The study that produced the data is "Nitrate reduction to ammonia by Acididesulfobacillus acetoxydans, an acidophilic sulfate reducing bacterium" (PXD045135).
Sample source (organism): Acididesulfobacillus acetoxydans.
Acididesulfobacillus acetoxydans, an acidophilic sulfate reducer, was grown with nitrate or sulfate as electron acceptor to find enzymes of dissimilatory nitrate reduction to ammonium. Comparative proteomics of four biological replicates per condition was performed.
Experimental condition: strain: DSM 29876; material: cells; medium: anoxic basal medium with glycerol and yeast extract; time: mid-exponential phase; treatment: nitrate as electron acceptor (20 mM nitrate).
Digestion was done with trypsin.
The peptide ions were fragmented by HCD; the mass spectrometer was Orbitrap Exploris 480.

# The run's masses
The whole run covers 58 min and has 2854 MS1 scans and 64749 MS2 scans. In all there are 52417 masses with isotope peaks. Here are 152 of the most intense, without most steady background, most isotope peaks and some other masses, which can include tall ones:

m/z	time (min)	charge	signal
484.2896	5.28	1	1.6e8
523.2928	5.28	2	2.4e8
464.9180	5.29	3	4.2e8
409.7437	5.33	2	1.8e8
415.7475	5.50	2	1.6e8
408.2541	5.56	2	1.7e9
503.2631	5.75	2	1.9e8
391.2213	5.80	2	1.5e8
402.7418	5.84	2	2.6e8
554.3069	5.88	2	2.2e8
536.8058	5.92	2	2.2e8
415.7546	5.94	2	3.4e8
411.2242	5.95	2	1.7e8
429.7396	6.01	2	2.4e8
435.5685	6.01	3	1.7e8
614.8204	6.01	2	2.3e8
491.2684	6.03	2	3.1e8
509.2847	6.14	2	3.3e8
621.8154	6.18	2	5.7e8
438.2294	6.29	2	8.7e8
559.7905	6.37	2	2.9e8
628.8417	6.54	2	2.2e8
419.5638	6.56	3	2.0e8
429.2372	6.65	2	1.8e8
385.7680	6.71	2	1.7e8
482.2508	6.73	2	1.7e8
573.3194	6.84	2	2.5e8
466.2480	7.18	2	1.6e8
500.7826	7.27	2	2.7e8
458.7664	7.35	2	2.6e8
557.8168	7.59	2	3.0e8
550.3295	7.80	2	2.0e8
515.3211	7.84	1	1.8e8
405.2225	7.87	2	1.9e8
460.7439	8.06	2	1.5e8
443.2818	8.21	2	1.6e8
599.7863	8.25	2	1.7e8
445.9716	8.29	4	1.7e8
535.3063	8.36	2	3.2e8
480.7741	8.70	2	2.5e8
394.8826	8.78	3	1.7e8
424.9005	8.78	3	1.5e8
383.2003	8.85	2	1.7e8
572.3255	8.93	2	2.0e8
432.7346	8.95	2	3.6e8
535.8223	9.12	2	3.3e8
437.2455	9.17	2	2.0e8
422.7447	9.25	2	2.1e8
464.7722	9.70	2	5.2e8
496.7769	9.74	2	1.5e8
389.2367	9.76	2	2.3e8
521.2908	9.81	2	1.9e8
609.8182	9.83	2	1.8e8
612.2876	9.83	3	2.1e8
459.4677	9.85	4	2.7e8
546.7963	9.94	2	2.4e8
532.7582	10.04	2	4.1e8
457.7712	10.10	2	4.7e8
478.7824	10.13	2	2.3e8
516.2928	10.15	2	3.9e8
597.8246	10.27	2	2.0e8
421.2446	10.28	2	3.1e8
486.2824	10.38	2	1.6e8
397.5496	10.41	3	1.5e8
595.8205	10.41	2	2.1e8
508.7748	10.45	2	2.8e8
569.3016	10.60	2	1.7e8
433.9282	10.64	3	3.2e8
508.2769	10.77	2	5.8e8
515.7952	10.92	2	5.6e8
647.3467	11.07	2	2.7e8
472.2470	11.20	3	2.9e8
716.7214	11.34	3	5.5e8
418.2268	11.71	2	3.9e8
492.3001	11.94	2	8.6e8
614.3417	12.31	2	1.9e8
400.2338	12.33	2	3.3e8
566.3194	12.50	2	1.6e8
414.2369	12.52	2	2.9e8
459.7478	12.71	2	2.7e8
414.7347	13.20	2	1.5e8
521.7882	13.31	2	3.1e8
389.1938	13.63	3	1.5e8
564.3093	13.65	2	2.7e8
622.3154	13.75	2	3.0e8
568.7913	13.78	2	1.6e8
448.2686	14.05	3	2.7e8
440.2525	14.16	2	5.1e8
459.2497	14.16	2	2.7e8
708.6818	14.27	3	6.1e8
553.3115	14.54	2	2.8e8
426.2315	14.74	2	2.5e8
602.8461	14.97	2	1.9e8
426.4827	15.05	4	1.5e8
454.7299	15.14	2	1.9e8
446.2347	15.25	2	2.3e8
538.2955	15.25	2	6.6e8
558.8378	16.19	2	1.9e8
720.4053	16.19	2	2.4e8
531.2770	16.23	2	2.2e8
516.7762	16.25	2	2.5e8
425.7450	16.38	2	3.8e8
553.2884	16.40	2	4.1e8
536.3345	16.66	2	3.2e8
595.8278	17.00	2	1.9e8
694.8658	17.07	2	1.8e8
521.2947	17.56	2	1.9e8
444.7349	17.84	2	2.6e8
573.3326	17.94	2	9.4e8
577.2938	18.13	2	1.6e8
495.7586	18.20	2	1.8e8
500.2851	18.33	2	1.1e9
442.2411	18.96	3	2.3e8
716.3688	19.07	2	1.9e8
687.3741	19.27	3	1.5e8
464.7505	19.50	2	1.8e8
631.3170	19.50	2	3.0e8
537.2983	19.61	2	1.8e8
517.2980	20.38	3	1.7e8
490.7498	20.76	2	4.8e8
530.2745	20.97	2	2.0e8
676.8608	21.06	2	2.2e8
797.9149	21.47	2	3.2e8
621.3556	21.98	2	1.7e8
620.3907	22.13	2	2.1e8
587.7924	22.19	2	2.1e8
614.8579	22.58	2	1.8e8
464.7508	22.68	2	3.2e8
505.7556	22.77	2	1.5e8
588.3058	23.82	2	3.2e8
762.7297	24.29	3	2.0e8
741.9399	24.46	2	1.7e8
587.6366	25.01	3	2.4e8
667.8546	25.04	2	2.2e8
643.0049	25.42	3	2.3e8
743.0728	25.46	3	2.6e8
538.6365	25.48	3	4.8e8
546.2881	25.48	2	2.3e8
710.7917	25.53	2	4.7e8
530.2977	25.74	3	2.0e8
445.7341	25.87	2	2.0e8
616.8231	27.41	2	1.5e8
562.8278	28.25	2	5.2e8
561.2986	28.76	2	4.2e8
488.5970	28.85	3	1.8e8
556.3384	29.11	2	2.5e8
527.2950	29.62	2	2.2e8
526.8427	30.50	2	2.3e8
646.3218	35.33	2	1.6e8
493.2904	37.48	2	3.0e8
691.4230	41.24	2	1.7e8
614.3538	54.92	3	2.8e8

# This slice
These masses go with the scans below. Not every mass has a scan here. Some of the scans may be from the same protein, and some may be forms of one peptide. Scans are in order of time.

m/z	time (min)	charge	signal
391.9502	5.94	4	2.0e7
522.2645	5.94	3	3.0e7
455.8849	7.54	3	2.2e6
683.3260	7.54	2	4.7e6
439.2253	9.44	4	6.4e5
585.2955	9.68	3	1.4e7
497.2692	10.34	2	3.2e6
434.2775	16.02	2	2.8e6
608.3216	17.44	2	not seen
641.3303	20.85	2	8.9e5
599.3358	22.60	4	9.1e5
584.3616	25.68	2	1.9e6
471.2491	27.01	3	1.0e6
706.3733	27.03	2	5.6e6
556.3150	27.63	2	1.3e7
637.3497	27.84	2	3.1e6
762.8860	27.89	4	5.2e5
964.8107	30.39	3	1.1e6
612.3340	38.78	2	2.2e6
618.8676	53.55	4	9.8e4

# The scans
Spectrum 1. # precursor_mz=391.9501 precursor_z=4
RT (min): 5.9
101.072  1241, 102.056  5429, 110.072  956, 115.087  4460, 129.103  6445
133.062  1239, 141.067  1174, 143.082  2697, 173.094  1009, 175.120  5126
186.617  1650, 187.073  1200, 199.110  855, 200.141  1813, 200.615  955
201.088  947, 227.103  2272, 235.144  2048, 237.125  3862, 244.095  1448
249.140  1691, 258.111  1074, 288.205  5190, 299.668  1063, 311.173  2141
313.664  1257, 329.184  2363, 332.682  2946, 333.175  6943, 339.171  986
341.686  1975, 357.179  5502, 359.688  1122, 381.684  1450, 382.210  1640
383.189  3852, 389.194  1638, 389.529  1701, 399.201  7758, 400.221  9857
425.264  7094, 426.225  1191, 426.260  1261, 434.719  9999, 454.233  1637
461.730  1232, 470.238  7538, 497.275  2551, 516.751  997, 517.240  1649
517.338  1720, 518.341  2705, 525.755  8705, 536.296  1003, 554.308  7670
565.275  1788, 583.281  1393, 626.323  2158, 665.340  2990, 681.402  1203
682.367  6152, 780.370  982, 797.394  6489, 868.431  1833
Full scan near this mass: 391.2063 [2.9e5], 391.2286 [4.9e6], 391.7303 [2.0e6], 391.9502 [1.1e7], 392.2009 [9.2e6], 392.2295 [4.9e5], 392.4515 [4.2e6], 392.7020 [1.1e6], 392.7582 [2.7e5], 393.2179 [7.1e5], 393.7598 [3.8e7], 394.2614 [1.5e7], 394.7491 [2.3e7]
Peak labels: y1 (175.120) | y2 (288.205) | y3 (425.264) | y4 (554.308) | y5 (682.367) | y5^2 (341.686) | y6 (797.394) | y6^2 (399.201) | y7 (868.431) | y7^2 (434.719) | y8^2 (470.238) | y10^2 (583.281) | y10^3 (389.194) | b2 (200.141) | b3 (329.184) | b4 (400.221) | b4^2 (200.615) | b5 (497.275) | b5^2 (249.140) | b6 (626.323) | b6^2 (313.664) | y4-18 (536.296) | y5-17 (665.340) | y5-18^2 (332.682) | y5-17^2 (333.175) | y6-17 (780.370) | y8-17^2 (461.730) | y9-18^2 (525.755) | b3-18 (311.173) | b4-18 (382.210) | int(AA-28) (115.087) | int(AA) (143.082) | int(EA-28) (173.094) | int(AD) (187.073) | int(PE-28) (199.110) | int(EA) (201.088) | int(PE) (227.103) | int(DQ) (244.095) | int(QE) (258.111) | Q immonium (101.072) | E immonium (102.056) | H immonium (110.072) | y10^3+i (389.529)
Candidate peptides:
* AKEAPEAADQEHLR (0.98)
From: Anti-sigma-28 factor, FlgM (DEACI_2047, A0A8S0X1K0)

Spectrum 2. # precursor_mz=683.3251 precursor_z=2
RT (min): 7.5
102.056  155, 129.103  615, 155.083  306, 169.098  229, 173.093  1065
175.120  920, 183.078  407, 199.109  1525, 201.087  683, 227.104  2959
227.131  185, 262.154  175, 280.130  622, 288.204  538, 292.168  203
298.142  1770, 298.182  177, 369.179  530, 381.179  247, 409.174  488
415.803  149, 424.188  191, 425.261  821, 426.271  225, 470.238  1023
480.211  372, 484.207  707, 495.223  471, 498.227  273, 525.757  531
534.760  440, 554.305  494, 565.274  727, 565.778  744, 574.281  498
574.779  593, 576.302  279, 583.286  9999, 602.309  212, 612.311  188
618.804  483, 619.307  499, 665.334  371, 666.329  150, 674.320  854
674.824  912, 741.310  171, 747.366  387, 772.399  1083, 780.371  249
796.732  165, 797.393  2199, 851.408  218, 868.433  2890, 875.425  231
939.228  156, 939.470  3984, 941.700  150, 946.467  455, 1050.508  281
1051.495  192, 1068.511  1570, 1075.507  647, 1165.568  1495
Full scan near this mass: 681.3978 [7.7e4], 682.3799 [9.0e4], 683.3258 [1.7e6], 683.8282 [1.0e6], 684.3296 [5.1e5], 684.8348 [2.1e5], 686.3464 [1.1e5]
Compared with scan 1, the neutral mass is about 199.14 Da lighter. The peaks in common include that scan's y1, y2, y3, y4, y6, y7, y8^2 and y10^2. Moved by the same mass: scan 1's b4 to 201.087 (b2 here), b5 to 298.142 (b3 here).
Peak labels: y1 (175.120) | y2 (288.204) | y3 (425.261) | y4 (554.305) | y6 (797.393) | y7 (868.433) | y8 (939.470) | y8^2 (470.238) | y9 (1068.511) | y9^2 (534.760) | y10 (1165.568) | y10^2 (583.286) | y11^2 (618.804) | b2 (201.087) | b3 (298.142) | b5 (498.227) | y5-17 (665.334) | y6-17 (780.371) | y7-17 (851.408) | y9-18 (1050.508) | y9-17 (1051.495) | y9-18^2 (525.757) | y10-18^2 (574.281) | y10-17^2 (574.779) | b2-18 (183.078) | b3-18 (280.130) | b4-18 (409.174) | b5-18 (480.211) | a1 (102.056) | a2 (173.093) | p-18^2 (674.320) | int(AP) (169.098) | int(PE-28) (199.109) | int(PE) (227.104) | int(APEA) (369.179) | int(PEAAD) (484.207) | y11^2+i (619.307) | p-18^2+i (674.824)
Candidate peptides:
* EAPEAADQEHLR (0.99)
From: Anti-sigma-28 factor, FlgM (DEACI_2047, A0A8S0X1K0)

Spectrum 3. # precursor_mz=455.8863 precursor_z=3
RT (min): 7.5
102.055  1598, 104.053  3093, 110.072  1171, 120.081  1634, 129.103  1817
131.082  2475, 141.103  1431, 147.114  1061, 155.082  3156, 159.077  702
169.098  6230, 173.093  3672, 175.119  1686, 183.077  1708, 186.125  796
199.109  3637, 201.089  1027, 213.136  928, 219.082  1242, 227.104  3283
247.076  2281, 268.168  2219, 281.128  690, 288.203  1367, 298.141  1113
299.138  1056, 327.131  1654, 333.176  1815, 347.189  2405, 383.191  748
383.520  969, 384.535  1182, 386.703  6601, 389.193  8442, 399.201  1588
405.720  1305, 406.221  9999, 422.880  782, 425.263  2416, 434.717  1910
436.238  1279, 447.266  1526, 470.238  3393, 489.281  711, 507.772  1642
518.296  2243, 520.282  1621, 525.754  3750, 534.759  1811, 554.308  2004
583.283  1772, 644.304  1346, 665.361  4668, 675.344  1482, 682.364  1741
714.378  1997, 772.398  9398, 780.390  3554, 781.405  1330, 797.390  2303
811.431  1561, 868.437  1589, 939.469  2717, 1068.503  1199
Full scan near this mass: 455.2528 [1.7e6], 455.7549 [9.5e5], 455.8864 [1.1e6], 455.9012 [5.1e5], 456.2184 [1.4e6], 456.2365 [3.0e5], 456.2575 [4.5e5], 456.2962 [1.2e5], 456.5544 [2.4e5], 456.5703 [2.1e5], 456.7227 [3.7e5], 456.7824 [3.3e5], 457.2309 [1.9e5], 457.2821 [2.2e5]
The same neutral mass as scan 2, at another charge and at about the same time. Shared peaks include that scan's y4, y6, y7, y8, y8^2, y9, y9^2 and y10^2.
Peak labels: y1 (175.119) | y2 (288.203) | y3 (425.263) | y3^2 (213.136) | y4 (554.308) | y5 (682.364) | y6 (797.390) | y6^2 (399.201) | y7 (868.437) | y7^2 (434.717) | y8 (939.469) | y8^2 (470.238) | y9 (1068.503) | y9^2 (534.759) | y10^2 (583.283) | y10^3 (389.193) | b2 (201.089) | b3 (298.141) | y5-17^2 (333.176) | y9-18^2 (525.754) | b2-18 (183.077) | a1 (102.055) | a2 (173.093) | H immonium (110.072)
Candidate peptides:
* EAPEAADQEHLR (0.99)
From: Anti-sigma-28 factor, FlgM (DEACI_2047, A0A8S0X1K0)

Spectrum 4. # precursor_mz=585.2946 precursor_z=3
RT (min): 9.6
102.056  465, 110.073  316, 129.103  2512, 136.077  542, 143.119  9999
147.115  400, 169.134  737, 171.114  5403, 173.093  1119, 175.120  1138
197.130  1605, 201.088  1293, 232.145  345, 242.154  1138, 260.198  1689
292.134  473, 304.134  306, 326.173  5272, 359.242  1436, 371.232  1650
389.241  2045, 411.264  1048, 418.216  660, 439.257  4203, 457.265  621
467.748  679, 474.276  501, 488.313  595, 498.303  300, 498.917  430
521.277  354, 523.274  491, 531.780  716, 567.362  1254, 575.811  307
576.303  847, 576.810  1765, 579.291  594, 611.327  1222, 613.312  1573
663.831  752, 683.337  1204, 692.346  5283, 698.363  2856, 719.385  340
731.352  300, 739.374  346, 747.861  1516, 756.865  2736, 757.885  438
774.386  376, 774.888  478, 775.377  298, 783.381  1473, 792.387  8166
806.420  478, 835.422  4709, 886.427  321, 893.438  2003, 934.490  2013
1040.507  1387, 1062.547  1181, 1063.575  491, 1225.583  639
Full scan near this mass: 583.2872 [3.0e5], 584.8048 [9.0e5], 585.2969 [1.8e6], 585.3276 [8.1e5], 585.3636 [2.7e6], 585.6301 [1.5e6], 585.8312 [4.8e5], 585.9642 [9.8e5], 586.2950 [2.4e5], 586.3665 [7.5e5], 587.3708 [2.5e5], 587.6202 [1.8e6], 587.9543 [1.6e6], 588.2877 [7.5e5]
Peak labels: y1 (175.120) | y3 (359.242) | y4 (474.276) | y5 (611.327) | y6 (698.363) | y7 (835.422) | y7^2 (418.216) | y8 (934.490) | y8^2 (467.748) | y9 (1062.547) | y9^2 (531.780) | y10^2 (613.312) | y11^2 (663.831) | y12^2 (692.346) | y13^2 (756.865) | y14^2 (792.387) | b2 (171.114) | b3 (242.154) | y9-17^2 (523.274) | y12-18^2 (683.337) | y13-18^2 (747.861) | y14-18^2 (783.381) | a2 (143.119) | p-18^3 (579.291) | int(AE-28) (173.093) | int(AE) (201.088) | E immonium (102.056) | H immonium (110.073) | Y immonium (136.077)
Candidate peptides:
* AVAEGTYQVHSHDIAR (0.99)
From: Anti-sigma-28 factor, FlgM (DEACI_2047, A0A8S0X1K0)

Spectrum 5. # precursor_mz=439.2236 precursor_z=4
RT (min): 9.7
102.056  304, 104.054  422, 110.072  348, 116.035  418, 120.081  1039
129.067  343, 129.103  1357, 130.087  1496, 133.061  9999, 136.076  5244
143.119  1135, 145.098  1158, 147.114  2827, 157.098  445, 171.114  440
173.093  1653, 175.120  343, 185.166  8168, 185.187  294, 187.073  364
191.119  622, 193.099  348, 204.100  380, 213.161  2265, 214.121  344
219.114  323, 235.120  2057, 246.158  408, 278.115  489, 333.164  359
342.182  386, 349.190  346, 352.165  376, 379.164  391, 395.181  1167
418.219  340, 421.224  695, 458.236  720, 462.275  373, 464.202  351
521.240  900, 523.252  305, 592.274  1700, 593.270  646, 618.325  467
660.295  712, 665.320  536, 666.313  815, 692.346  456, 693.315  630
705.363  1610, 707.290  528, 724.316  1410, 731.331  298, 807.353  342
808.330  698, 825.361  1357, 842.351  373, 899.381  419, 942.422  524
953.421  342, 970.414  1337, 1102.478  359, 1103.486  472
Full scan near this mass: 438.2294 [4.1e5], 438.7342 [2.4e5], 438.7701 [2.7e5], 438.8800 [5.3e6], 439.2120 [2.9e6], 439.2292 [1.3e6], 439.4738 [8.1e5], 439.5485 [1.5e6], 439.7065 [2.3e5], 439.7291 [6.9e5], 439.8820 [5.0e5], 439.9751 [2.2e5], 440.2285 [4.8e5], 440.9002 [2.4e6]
Same neutral mass as scan 4, at another charge and at about the same time. The peaks in common include that scan's b2, y1, y7^2 and y12^2.
Peak labels: y1 (175.120) | y2 (246.158) | y7^2 (418.219) | y12^2 (692.346) | b2 (171.114) | a2 (143.119) | E immonium (102.056) | H immonium (110.072) | Y immonium (136.076)
Candidate peptides:
* AVAEGTYQVHSHDIAR (0.90)
From: Anti-sigma-28 factor, FlgM (DEACI_2047, A0A8S0X1K0)

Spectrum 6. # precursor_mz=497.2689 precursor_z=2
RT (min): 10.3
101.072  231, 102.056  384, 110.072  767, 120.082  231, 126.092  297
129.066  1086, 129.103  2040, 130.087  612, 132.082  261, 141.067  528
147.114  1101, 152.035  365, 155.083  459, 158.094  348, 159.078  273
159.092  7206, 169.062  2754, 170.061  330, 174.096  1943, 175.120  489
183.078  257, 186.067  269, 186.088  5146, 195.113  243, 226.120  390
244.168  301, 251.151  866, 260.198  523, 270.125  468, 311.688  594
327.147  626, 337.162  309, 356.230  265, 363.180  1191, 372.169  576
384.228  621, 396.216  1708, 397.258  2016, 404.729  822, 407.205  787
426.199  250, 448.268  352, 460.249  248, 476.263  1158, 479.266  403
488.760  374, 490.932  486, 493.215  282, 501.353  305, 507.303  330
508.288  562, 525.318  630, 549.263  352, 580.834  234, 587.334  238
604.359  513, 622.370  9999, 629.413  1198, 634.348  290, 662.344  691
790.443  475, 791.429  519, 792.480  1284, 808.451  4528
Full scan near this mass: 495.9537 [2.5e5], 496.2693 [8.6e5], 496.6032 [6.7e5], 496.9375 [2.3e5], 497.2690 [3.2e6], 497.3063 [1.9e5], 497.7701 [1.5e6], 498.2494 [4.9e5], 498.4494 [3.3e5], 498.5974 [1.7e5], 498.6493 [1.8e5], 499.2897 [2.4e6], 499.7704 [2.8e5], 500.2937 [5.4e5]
Peak labels: y1 (147.114) | y2 (260.198) | y3 (397.258) | y4 (525.318) | y5 (622.370) | y5^2 (311.688) | y6 (808.451) | y6^2 (404.729) | b2 (186.088) | b3 (372.169) | y1-18 (129.103) | y1-17 (130.087) | y4-18 (507.303) | y4-17 (508.288) | y6-17 (791.429) | y6-17^2 (396.216) | y7-17^2 (460.249) | b2-17 (169.062) | a2 (158.094) | p-17^2 (488.760) | int(PQ) (226.120) | int(HL) (251.151) | int(PQH) (363.180) | int(PQHL) (476.263) | int(WPQH) (549.263) | Q immonium (101.072) | H immonium (110.072) | W immonium (159.092)
Candidate peptides:
* GQWPQHLK (0.99)
From: Probable GTP-binding protein EngB (engB, A0A8S0WVA2)

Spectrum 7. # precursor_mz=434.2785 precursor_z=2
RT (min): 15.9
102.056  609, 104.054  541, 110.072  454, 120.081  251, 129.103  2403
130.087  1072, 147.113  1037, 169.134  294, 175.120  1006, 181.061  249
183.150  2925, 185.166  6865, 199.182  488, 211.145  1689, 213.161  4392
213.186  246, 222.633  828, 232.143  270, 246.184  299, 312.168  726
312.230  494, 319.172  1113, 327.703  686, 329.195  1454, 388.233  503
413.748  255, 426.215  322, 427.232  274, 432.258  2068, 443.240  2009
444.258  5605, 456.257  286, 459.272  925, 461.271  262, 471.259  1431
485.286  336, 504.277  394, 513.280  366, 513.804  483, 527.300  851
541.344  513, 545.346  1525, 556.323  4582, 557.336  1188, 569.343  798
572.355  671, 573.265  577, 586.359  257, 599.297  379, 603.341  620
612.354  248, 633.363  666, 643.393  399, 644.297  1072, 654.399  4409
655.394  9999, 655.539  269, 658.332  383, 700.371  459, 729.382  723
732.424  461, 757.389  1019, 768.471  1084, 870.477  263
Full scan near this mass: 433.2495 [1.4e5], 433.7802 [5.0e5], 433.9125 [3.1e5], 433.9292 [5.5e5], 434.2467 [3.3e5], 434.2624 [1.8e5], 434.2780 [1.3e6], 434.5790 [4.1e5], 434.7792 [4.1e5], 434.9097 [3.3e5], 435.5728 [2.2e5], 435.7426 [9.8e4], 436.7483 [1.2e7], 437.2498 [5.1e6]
Peak labels: y1 (175.120) | y2 (232.143) | y3 (329.195) | y4 (443.240) | y5 (556.323) | y6 (655.394) | y7 (768.471) | b2 (213.161) | b3 (312.230) | y3-17 (312.168) | y4-17 (426.215) | a2 (185.166)
Candidate peptides:
* VLVLNPGR (0.99)
From: Stage 0 sporulation protein A homolog (DEACI_0177, A0A8S0XCW3)

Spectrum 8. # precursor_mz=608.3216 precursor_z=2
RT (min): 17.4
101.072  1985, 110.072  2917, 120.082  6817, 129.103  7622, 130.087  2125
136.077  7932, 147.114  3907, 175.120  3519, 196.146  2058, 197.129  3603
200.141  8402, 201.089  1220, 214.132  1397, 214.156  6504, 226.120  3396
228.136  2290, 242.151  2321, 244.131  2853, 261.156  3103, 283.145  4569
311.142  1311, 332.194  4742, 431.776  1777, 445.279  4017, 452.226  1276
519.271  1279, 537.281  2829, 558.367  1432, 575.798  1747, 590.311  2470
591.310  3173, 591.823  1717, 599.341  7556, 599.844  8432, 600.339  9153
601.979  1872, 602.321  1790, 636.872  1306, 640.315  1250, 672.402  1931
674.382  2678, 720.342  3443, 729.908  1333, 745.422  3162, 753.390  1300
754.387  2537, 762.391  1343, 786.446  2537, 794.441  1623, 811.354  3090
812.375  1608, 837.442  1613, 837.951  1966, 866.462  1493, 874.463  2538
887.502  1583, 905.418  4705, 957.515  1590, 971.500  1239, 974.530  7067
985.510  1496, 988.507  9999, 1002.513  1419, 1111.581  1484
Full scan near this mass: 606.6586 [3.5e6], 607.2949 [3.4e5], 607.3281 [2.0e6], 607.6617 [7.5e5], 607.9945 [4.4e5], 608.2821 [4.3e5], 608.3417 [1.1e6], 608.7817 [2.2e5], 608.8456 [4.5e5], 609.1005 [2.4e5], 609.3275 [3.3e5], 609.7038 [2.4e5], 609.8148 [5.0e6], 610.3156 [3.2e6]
Peak labels: y1 (175.120) | y6 (674.382) | y7 (745.422) | y8 (874.463) | y9 (988.507) | b2 (228.136) | b8-18 (811.354) | a2 (200.141)
Candidate peptides:
* NINEASAEVLR (0.99)
From: methylmalonate-semialdehyde dehydrogenase (CoA acylating) (DEACI_1159, A0A8S0Y2B4)

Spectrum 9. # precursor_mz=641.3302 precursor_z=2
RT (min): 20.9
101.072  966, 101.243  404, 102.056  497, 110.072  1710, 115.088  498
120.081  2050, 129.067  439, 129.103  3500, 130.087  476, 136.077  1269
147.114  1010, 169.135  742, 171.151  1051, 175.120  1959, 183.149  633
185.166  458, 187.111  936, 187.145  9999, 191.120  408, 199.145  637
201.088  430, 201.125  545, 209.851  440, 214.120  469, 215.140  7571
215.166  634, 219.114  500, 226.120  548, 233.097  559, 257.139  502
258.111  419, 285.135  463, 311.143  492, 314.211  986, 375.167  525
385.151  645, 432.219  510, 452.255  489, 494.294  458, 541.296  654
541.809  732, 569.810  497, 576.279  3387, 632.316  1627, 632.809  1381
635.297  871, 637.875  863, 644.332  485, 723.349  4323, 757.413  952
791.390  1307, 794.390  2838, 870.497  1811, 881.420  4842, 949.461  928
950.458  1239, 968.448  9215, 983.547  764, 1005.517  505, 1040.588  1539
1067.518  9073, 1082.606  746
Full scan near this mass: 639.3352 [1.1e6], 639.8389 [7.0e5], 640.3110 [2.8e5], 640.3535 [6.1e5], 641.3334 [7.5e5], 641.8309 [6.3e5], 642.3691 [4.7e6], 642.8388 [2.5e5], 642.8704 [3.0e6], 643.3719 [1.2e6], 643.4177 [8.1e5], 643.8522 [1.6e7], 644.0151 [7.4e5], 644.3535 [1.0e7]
Peak labels: y1 (175.120) | y4 (432.219) | y6 (576.279) | y7 (723.349) | y8 (794.390) | y9 (881.420) | y10 (968.448) | y11 (1067.518) | b2 (215.140) | b3 (314.211) | b6-18 (541.296) | a2 (187.145) | p-17^2 (632.809) | int(AG-28) (101.072) | int(AG) (129.067) | int(VS) (187.111) | int(AF-28) (191.120) | int(AF) (219.114) | int(AGE) (258.111) | E immonium (102.056) | F immonium (120.081)
Candidate peptides:
* TIVSSAFGSAGER (0.99)
From: methylmalonate-semialdehyde dehydrogenase (CoA acylating) (DEACI_1159, A0A8S0Y2B4)

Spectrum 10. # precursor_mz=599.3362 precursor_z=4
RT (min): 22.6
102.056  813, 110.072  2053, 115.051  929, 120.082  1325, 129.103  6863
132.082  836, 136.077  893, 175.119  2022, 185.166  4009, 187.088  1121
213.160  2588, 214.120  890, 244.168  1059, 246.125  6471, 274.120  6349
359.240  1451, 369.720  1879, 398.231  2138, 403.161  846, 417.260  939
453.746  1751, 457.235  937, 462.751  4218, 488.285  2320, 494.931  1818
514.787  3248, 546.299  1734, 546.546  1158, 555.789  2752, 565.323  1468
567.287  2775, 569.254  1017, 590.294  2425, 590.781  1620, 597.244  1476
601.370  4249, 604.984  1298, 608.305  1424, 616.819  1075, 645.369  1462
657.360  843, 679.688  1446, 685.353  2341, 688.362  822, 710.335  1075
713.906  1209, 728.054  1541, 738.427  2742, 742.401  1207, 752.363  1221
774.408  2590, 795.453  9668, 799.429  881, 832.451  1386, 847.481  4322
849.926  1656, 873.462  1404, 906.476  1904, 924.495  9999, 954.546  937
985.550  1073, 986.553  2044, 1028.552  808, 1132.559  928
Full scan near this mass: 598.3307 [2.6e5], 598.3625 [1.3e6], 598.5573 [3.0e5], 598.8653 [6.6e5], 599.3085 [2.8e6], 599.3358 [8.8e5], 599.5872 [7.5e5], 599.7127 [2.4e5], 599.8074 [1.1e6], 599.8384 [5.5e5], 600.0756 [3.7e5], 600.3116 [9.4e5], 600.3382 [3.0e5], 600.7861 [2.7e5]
Peak labels: y1 (175.119) | y3 (417.260) | y5 (645.369) | y6 (774.408) | y7 (873.462) | y11^2 (616.819) | y12^2 (685.353) | y12^3 (457.235) | y13^3 (494.931) | y15^2 (849.926) | y16^2 (906.476) | y19^3 (728.054) | b2 (213.160) | y11-17^2 (608.305) | a2 (185.166) | E immonium (102.056) | H immonium (110.072)
Candidate peptides:
* VLKELITDLHQGSSVEEVKNR (0.98)
From: Hemerythrin HHE cation binding domain protein (DEACI_0744, A0A8S0WLN5)
Likely also present: SWEGHLEALR [z=2] - b2 (274.120) | y3 (359.240) | b3 (403.161) | y4 (488.285) | b5 (597.244) | y5 (601.370) | y6 (738.427) | y7 (795.453) | y8 (924.495)

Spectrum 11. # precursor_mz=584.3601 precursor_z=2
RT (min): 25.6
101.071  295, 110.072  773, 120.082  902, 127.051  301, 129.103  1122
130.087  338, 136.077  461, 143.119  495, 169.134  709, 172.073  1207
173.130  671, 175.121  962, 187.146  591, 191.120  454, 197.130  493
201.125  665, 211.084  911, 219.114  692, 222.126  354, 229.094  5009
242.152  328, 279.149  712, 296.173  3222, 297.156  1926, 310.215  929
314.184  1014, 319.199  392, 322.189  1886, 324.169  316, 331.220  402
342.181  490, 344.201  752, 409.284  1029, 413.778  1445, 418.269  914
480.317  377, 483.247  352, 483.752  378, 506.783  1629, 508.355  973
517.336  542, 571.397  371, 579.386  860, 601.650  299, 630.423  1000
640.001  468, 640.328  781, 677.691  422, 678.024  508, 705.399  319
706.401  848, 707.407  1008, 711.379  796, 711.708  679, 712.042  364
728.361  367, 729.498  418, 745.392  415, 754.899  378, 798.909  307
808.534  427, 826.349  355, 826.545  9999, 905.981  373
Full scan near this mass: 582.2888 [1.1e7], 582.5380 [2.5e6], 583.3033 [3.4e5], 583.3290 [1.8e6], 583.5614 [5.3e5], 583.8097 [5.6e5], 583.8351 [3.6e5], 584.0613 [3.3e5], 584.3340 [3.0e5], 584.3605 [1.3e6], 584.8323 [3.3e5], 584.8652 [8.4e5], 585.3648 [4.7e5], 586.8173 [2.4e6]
Peak labels: y3 (319.199) | y4 (418.269) | y5 (517.336) | y6 (630.423) | y7 (729.498) | y8 (826.545) | y8^2 (413.778) | b2 (172.073) | b3 (229.094) | b4 (342.181) | y1-18 (129.103) | y1-17 (130.087) | y8-18 (808.534) | b3-18 (211.084) | b4-18 (324.169) | a4 (314.184) | int(IPV) (310.215) | int(PVLV) (409.284) | int(PVLVV) (508.355)
Candidate peptides:
* GNGIPVLVVATK (0.99)
From: Probable GTP-binding protein EngB (engB, A0A8S0WVA2)

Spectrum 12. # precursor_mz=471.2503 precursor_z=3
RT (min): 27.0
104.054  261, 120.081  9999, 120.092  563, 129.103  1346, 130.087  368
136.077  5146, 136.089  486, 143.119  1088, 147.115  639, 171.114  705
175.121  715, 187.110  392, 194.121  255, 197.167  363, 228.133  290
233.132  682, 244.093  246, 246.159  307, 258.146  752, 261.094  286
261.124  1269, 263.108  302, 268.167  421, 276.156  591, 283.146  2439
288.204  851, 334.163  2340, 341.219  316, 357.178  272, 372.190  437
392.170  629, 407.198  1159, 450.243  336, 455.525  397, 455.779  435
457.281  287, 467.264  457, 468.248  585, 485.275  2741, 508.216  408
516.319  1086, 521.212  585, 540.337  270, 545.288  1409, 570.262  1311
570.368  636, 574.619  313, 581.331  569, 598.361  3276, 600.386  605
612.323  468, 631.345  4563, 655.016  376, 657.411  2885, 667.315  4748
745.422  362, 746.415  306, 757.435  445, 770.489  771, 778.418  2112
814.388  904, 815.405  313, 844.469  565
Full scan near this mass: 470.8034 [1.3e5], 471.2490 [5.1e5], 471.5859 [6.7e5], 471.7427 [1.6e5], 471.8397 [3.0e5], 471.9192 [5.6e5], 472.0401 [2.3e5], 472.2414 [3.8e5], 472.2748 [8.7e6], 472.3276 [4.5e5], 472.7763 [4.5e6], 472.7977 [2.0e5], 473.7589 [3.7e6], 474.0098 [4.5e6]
Peak labels: y1 (147.115) | y2 (276.156) | y3 (407.198) | y4 (570.262) | y5 (667.315) | y5^2 (334.163) | y6 (814.388) | b2 (258.146) | b3 (372.190) | b4 (485.275) | b5 (598.361) | b6 (745.422) | y1-18 (129.103) | y1-17 (130.087) | b4-18 (467.264) | b4-17 (468.248) | b5-17 (581.331) | a4 (457.281) | a5 (570.368) | int(NL) (228.133) | int(PY-28) (233.132) | int(EN) (244.093) | int(ME) (261.094) | int(PY) (261.124) | int(ENL) (357.178) | int(PYME) (521.212) | M immonium (104.054) | F immonium (120.081) | Y immonium (136.077)
Candidate peptides:
* KENLLFPYMEK (0.99)
From: Hemerythrin HHE cation binding domain protein (DEACI_0744, A0A8S0WLN5)
Likely also present: GLIGQIIAR [z=2] - b2 (171.114) | y1 (175.121) | y2 (246.159) | b4 (341.219) | y5 (600.386) | y6 (657.411) | y7 (770.489)

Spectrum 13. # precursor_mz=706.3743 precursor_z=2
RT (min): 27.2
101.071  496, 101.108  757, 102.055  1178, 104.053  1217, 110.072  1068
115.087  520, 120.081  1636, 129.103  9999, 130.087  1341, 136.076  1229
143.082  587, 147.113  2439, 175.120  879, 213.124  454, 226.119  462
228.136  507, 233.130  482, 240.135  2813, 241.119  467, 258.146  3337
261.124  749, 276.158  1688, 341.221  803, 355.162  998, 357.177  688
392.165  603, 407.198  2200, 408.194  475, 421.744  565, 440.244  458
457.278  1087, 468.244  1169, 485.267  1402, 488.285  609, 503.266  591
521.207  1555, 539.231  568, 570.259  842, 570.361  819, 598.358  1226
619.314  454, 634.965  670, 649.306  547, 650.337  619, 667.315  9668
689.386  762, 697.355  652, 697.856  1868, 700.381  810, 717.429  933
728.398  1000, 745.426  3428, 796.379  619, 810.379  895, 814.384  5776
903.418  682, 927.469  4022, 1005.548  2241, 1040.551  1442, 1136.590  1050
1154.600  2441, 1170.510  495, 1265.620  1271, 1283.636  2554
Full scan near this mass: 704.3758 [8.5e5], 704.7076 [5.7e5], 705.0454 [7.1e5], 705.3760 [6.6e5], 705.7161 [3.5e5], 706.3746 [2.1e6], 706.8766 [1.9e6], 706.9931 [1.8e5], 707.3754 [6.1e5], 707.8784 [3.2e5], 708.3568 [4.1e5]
The same neutral mass as scan 12, in a different charge state and at about the same time. The peaks in common include scan 12's b5, b6, y1, y2, y3, y4, y5 and y6.
Peak labels: y1 (147.113) | y2 (276.158) | y3 (407.198) | y4 (570.259) | y5 (667.315) | y6 (814.384) | y7 (927.469) | y8 (1040.551) | y9 (1154.600) | y10 (1283.636) | b2 (258.146) | b4 (485.267) | b5 (598.358) | b6 (745.426) | b7^2 (421.744) | b8 (1005.548) | b9 (1136.590) | b10 (1265.620) | y1-18 (129.103) | y1-17 (130.087) | y5-18 (649.306) | y6-18 (796.379) | b2-18 (240.135) | b2-17 (241.119) | b3-17 (355.162) | b4-17 (468.244) | b6-17 (728.398) | a1 (101.108) | a4 (457.278) | a5 (570.361) | a6 (717.429) | p-17^2 (697.856) | int(NL) (228.136) | int(PY-28) (233.130) | int(PY) (261.124) | int(NLL) (341.221) | int(ENL) (357.177) | int(PYM) (392.165) | int(FPY) (408.194) | int(NLLF) (488.285) | int(PYME) (521.207) | int(FPYM) (539.231) | E immonium (102.055) | M immonium (104.053) | F immonium (120.081) | Y immonium (136.076)
Candidate peptides:
* KENLLFPYMEK (0.99)
From: Hemerythrin HHE cation binding domain protein (DEACI_0744, A0A8S0WLN5)

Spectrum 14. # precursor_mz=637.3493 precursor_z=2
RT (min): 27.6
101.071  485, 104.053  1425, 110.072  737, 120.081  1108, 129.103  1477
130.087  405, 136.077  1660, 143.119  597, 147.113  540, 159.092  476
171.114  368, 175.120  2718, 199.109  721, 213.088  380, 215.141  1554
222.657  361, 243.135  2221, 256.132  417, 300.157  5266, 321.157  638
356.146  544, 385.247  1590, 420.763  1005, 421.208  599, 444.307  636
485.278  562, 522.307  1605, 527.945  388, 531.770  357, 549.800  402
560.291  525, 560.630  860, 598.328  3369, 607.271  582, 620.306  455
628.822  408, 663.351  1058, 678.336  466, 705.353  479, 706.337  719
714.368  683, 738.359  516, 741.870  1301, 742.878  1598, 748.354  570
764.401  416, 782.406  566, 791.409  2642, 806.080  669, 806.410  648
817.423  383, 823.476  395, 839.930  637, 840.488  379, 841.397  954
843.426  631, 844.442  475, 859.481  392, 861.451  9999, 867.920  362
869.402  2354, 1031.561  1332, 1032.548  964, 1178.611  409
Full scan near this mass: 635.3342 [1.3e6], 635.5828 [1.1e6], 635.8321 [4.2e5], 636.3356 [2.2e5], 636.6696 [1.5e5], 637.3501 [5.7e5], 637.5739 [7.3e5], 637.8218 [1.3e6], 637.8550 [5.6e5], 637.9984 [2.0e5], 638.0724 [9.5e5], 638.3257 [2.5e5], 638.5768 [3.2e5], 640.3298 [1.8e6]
Peak labels: y1 (175.120) | y5 (663.351) | y6 (764.401) | y7 (861.451) | y9 (1031.561) | b2 (243.135) | b3 (300.157) | a2 (215.141) | Y immonium (136.077)
Candidate peptides:
* IEGIPTPYLDR (0.99)
From: Anti-sigma-28 factor, FlgM (DEACI_2047, A0A8S0X1K0)
Likely also present: MGFDRVYPPGTMPEEPIADLRR [z=4] - y3 (444.307) | b5 (607.271) | b6 (706.337) | b7 (869.402)

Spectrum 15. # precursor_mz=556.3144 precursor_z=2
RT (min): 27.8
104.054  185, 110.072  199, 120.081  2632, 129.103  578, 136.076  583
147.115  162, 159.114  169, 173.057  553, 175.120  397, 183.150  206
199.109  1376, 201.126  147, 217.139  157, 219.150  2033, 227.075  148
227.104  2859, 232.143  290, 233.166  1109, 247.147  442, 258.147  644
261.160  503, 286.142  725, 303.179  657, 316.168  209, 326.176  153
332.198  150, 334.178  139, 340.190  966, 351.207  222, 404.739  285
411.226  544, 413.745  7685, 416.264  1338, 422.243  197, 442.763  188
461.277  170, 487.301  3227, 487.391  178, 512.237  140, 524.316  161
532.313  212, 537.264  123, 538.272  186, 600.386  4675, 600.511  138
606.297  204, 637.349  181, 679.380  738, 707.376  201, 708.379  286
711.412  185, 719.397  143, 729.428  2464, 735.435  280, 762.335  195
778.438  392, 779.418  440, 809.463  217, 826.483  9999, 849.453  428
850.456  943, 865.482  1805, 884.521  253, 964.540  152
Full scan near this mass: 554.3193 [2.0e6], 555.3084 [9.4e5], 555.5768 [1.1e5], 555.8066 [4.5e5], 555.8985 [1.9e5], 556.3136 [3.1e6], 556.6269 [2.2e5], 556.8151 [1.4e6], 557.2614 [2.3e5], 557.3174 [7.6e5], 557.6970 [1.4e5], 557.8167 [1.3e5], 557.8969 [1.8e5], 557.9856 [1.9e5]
Peak labels: y1 (175.120) | y2 (232.143) | y3 (303.179) | y4 (416.264) | y5 (487.301) | y6 (600.386) | y7 (729.428) | y8 (826.483) | y8^2 (413.745) | b2 (173.057) | b3 (286.142) | b5 (512.237) | y7-18 (711.412) | y8-17 (809.463) | y8-18^2 (404.739) | y9-18^2 (461.277) | a3 (258.147) | int(PE-28) (199.109) | int(PE) (227.104) | int(LPE) (340.190) | int(PEIA) (411.226)
Candidate peptides:
* DGLPEIALAGR (0.99)
From: Probable GTP-binding protein EngB (engB, A0A8S0WVA2)
Likely also present: FLAAAVDAFGK [z=2] - y1 (147.115) | b2 (261.160) | b3 (332.198) | y3 (351.207) | y4 (422.243) | y7 (707.376) | y9 (849.453)

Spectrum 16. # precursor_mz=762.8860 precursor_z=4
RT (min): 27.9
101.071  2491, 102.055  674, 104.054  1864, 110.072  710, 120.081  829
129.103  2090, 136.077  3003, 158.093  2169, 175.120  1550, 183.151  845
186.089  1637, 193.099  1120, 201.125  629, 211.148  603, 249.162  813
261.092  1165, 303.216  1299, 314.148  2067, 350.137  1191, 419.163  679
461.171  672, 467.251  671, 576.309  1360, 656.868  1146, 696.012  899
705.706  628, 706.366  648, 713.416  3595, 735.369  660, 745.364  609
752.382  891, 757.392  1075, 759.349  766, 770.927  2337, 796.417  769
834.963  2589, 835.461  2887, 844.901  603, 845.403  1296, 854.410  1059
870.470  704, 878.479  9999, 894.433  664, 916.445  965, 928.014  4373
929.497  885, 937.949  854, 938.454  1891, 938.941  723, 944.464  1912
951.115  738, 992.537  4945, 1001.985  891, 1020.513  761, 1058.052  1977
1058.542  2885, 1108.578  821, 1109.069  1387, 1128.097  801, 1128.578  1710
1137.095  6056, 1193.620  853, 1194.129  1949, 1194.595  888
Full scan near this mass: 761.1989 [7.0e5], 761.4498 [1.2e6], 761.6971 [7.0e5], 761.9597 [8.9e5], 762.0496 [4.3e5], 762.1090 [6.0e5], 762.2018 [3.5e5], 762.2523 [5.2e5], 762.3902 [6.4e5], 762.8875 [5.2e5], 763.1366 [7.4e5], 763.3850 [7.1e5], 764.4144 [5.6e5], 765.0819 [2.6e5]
Peak labels: y1 (175.120) | y2 (303.216) | y5 (576.309) | y11^2 (656.868) | y12^2 (713.416) | y13^2 (770.927) | y14^2 (834.963) | y15^2 (878.479) | y16^2 (928.014) | y17^2 (992.537) | y18^2 (1058.052) | y18^3 (705.706) | y19^2 (1108.578) | y20^2 (1137.095) | y21^2 (1193.620) | b2 (186.089) | b3 (314.148) | y20-18^2 (1128.097) | y20-17^2 (1128.578) | b7-17 (759.349) | b17-18^2 (937.949) | a2 (158.093) | int(PI-28) (183.151) | int(IS) (201.125) | int(PI) (211.148) | int(ME) (261.092) | int(GEY) (350.137) | int(GTME) (419.163) | Q immonium (101.071) | E immonium (102.055) | M immonium (104.054) | Y immonium (136.077) | y14^2+i (835.461) | b17-18^2+i (938.454) | y21^2+i (1194.129)
Candidate peptides:
* NAQGEYLGTMEVSQDIRPIQEISGEKR (0.99)
From: Hemerythrin HHE cation binding domain protein (DEACI_0744, A0A8S0WLN5)

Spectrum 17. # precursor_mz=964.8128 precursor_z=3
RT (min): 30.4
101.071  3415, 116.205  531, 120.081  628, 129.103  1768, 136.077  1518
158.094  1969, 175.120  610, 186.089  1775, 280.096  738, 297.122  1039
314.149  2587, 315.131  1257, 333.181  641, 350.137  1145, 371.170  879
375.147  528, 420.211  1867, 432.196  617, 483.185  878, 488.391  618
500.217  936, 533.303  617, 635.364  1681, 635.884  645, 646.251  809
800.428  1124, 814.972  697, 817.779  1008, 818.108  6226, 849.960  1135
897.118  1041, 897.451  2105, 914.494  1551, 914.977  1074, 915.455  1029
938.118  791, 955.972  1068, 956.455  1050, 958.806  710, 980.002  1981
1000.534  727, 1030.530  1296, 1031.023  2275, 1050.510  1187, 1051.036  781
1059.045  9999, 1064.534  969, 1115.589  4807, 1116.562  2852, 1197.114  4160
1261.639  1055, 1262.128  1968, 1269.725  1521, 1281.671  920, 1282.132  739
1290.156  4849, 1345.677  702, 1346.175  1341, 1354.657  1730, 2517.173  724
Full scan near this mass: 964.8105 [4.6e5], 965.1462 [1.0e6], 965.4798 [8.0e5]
Relative to scan 16, the neutral mass is about 156.10 Da lighter. Recurring here: that scan's b2 and b3. Shifted by that mass, divided by the ion's charge: scan 16's y5 to 420.211 (y4 here), y12^2 to 635.364 (y11^2 here), y15^2 to 800.428 (y14^2 here), y16^2 to 849.960 (y15^2 here), y17^2 to 914.494 (y16^2 here).
Peak labels: y3 (333.181) | y4 (420.211) | y5 (533.303) | y9 (1000.534) | y11 (1269.725) | y11^2 (635.364) | y14^2 (800.428) | y15^2 (849.960) | y16^2 (914.494) | y17^2 (980.002) | y18^2 (1030.530) | y19^2 (1059.045) | y20^2 (1115.589) | y21^2 (1197.114) | y22^2 (1261.639) | y23^2 (1290.156) | b2 (186.089) | b3 (314.149) | b4 (371.170) | b5 (500.217) | y1-18 (129.103) | y19-17^2 (1050.510) | y24-17^2 (1345.677) | b3-17 (297.122) | b5-17 (483.185) | b6-17 (646.251) | a2 (158.094) | p-18^3 (958.806) | int(QGE) (315.131) | int(GEY) (350.137) | Q immonium (101.071) | Y immonium (136.077) | y18^2+i (1031.023) | y24-17^2+i (1346.175)
Candidate peptides:
* NAQGEYLGTMEVSQDIRPIQEISGEK (0.99)
From: Hemerythrin HHE cation binding domain protein (DEACI_0744, A0A8S0WLN5)

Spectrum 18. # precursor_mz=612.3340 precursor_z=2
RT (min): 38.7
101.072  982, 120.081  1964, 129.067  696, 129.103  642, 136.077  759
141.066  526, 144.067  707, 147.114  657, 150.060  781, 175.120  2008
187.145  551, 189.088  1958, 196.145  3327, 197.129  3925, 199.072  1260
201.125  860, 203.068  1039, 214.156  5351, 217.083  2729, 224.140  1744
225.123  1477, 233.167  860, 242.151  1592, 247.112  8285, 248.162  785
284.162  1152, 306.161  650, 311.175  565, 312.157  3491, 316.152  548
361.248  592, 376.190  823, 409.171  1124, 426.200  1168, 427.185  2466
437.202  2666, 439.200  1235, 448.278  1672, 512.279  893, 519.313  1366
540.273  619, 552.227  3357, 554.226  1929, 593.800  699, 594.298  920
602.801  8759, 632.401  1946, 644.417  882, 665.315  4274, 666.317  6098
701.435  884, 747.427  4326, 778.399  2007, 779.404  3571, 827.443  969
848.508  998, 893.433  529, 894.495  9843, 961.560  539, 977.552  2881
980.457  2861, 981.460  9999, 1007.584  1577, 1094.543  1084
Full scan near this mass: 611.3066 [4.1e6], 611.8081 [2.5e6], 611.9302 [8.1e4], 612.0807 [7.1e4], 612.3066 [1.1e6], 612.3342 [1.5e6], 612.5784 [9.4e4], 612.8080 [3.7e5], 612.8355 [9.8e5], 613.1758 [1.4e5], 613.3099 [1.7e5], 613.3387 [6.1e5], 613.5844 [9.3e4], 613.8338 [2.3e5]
Peak labels: y1 (147.114) | y2 (248.162) | y3 (361.248) | y4 (448.278) | y5 (519.313) | y6 (632.401) | y7 (747.427) | y8 (894.495) | y9 (1007.584) | b2 (217.083) | y1-18 (129.103) | b2-18 (199.072) | b3-18 (312.157) | a2 (189.088) | int(IFD) (376.190) | F immonium (120.081)
Candidate peptides:
* DTIFDLASLTK (0.99)
From: Beta-lactamase (DEACI_1985, A0A8S0VXT0)
Likely also present: QLSDILDMMR [z=2] - y1 (175.120) | b2 (242.151) | y2 (306.161) | y3 (437.202) | y4 (552.227) | y5 (665.315) | y6 (778.399) | y8 (980.457)

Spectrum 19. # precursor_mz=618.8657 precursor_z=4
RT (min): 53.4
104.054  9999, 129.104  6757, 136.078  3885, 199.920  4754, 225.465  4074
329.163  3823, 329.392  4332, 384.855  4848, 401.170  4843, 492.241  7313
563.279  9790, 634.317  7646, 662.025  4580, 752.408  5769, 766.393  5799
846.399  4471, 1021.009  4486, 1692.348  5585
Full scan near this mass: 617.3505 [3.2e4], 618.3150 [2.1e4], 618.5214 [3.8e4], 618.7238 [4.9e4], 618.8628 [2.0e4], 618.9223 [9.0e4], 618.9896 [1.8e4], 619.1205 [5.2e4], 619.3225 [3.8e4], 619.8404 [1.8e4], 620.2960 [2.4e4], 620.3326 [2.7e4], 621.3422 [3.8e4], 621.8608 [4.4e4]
Peak labels: no assignments
Candidate peptides: unknown

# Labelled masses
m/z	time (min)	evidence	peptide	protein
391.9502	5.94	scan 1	AKEAPEAADQEHLR	Anti-sigma-28 factor, FlgM (A0A8S0X1K0)
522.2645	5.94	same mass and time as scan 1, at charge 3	AKEAPEAADQEHLR	Anti-sigma-28 factor, FlgM (A0A8S0X1K0)
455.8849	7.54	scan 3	EAPEAADQEHLR	Anti-sigma-28 factor, FlgM (A0A8S0X1K0)
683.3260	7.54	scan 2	EAPEAADQEHLR	Anti-sigma-28 factor, FlgM (A0A8S0X1K0)
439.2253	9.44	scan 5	AVAEGTYQVHSHDIAR	Anti-sigma-28 factor, FlgM (A0A8S0X1K0)
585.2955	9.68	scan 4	AVAEGTYQVHSHDIAR	Anti-sigma-28 factor, FlgM (A0A8S0X1K0)
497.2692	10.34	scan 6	GQWPQHLK	engB
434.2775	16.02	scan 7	VLVLNPGR	Stage 0 sporulation protein A homolog (A0A8S0XCW3)
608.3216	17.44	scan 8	NINEASAEVLR	methylmalonate-semialdehyde dehydrogenase (CoA acylating) (A0A8S0Y2B4)
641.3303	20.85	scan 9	TIVSSAFGSAGER	methylmalonate-semialdehyde dehydrogenase (CoA acylating) (A0A8S0Y2B4)
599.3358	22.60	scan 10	VLKELITDLHQGSSVEEVKNR	Hemerythrin HHE cation binding domain protein (A0A8S0WLN5)
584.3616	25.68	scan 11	GNGIPVLVVATK	engB
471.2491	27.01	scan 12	KENLLFPYMEK	Hemerythrin HHE cation binding domain protein (A0A8S0WLN5)
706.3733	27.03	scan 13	KENLLFPYMEK	Hemerythrin HHE cation binding domain protein (A0A8S0WLN5)
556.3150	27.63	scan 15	DGLPEIALAGR	engB
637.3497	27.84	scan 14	IEGIPTPYLDR	Anti-sigma-28 factor, FlgM (A0A8S0X1K0)
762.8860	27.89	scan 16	NAQGEYLGTMEVSQDIRPIQEISGEKR	Hemerythrin HHE cation binding domain protein (A0A8S0WLN5)
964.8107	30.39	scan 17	NAQGEYLGTMEVSQDIRPIQEISGEK	Hemerythrin HHE cation binding domain protein (A0A8S0WLN5)
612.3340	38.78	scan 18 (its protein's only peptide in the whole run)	DTIFDLASLTK	Beta-lactamase (A0A8S0VXT0) (rests on one peptide)
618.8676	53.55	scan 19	unknown	-

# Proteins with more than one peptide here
- Scans 1, 2, 3, 4, 5 and 14: 4 peptides of Anti-sigma-28 factor, FlgM (DEACI_2047, A0A8S0X1K0). These scans cover residues 3-13, 50-63 and 68-83 of its 88 residues.
- Scans 6, 11 and 15: 3 peptides of Probable GTP-binding protein EngB (engB, A0A8S0WVA2). These scans cover residues 21-31, 132-143 and 150-157 of its 198 residues.
- Scans 8 and 9: 2 peptides of methylmalonate-semialdehyde dehydrogenase (CoA acylating) (DEACI_1159, A0A8S0Y2B4). These scans cover residues 102-112 and 276-288 of its 504 residues.
- Scans 10, 12, 13, 16 and 17: 4 peptides of Hemerythrin HHE cation binding domain protein (DEACI_0744, A0A8S0WLN5). These scans cover residues 14-34, 150-160 and 379-405 of its 410 residues.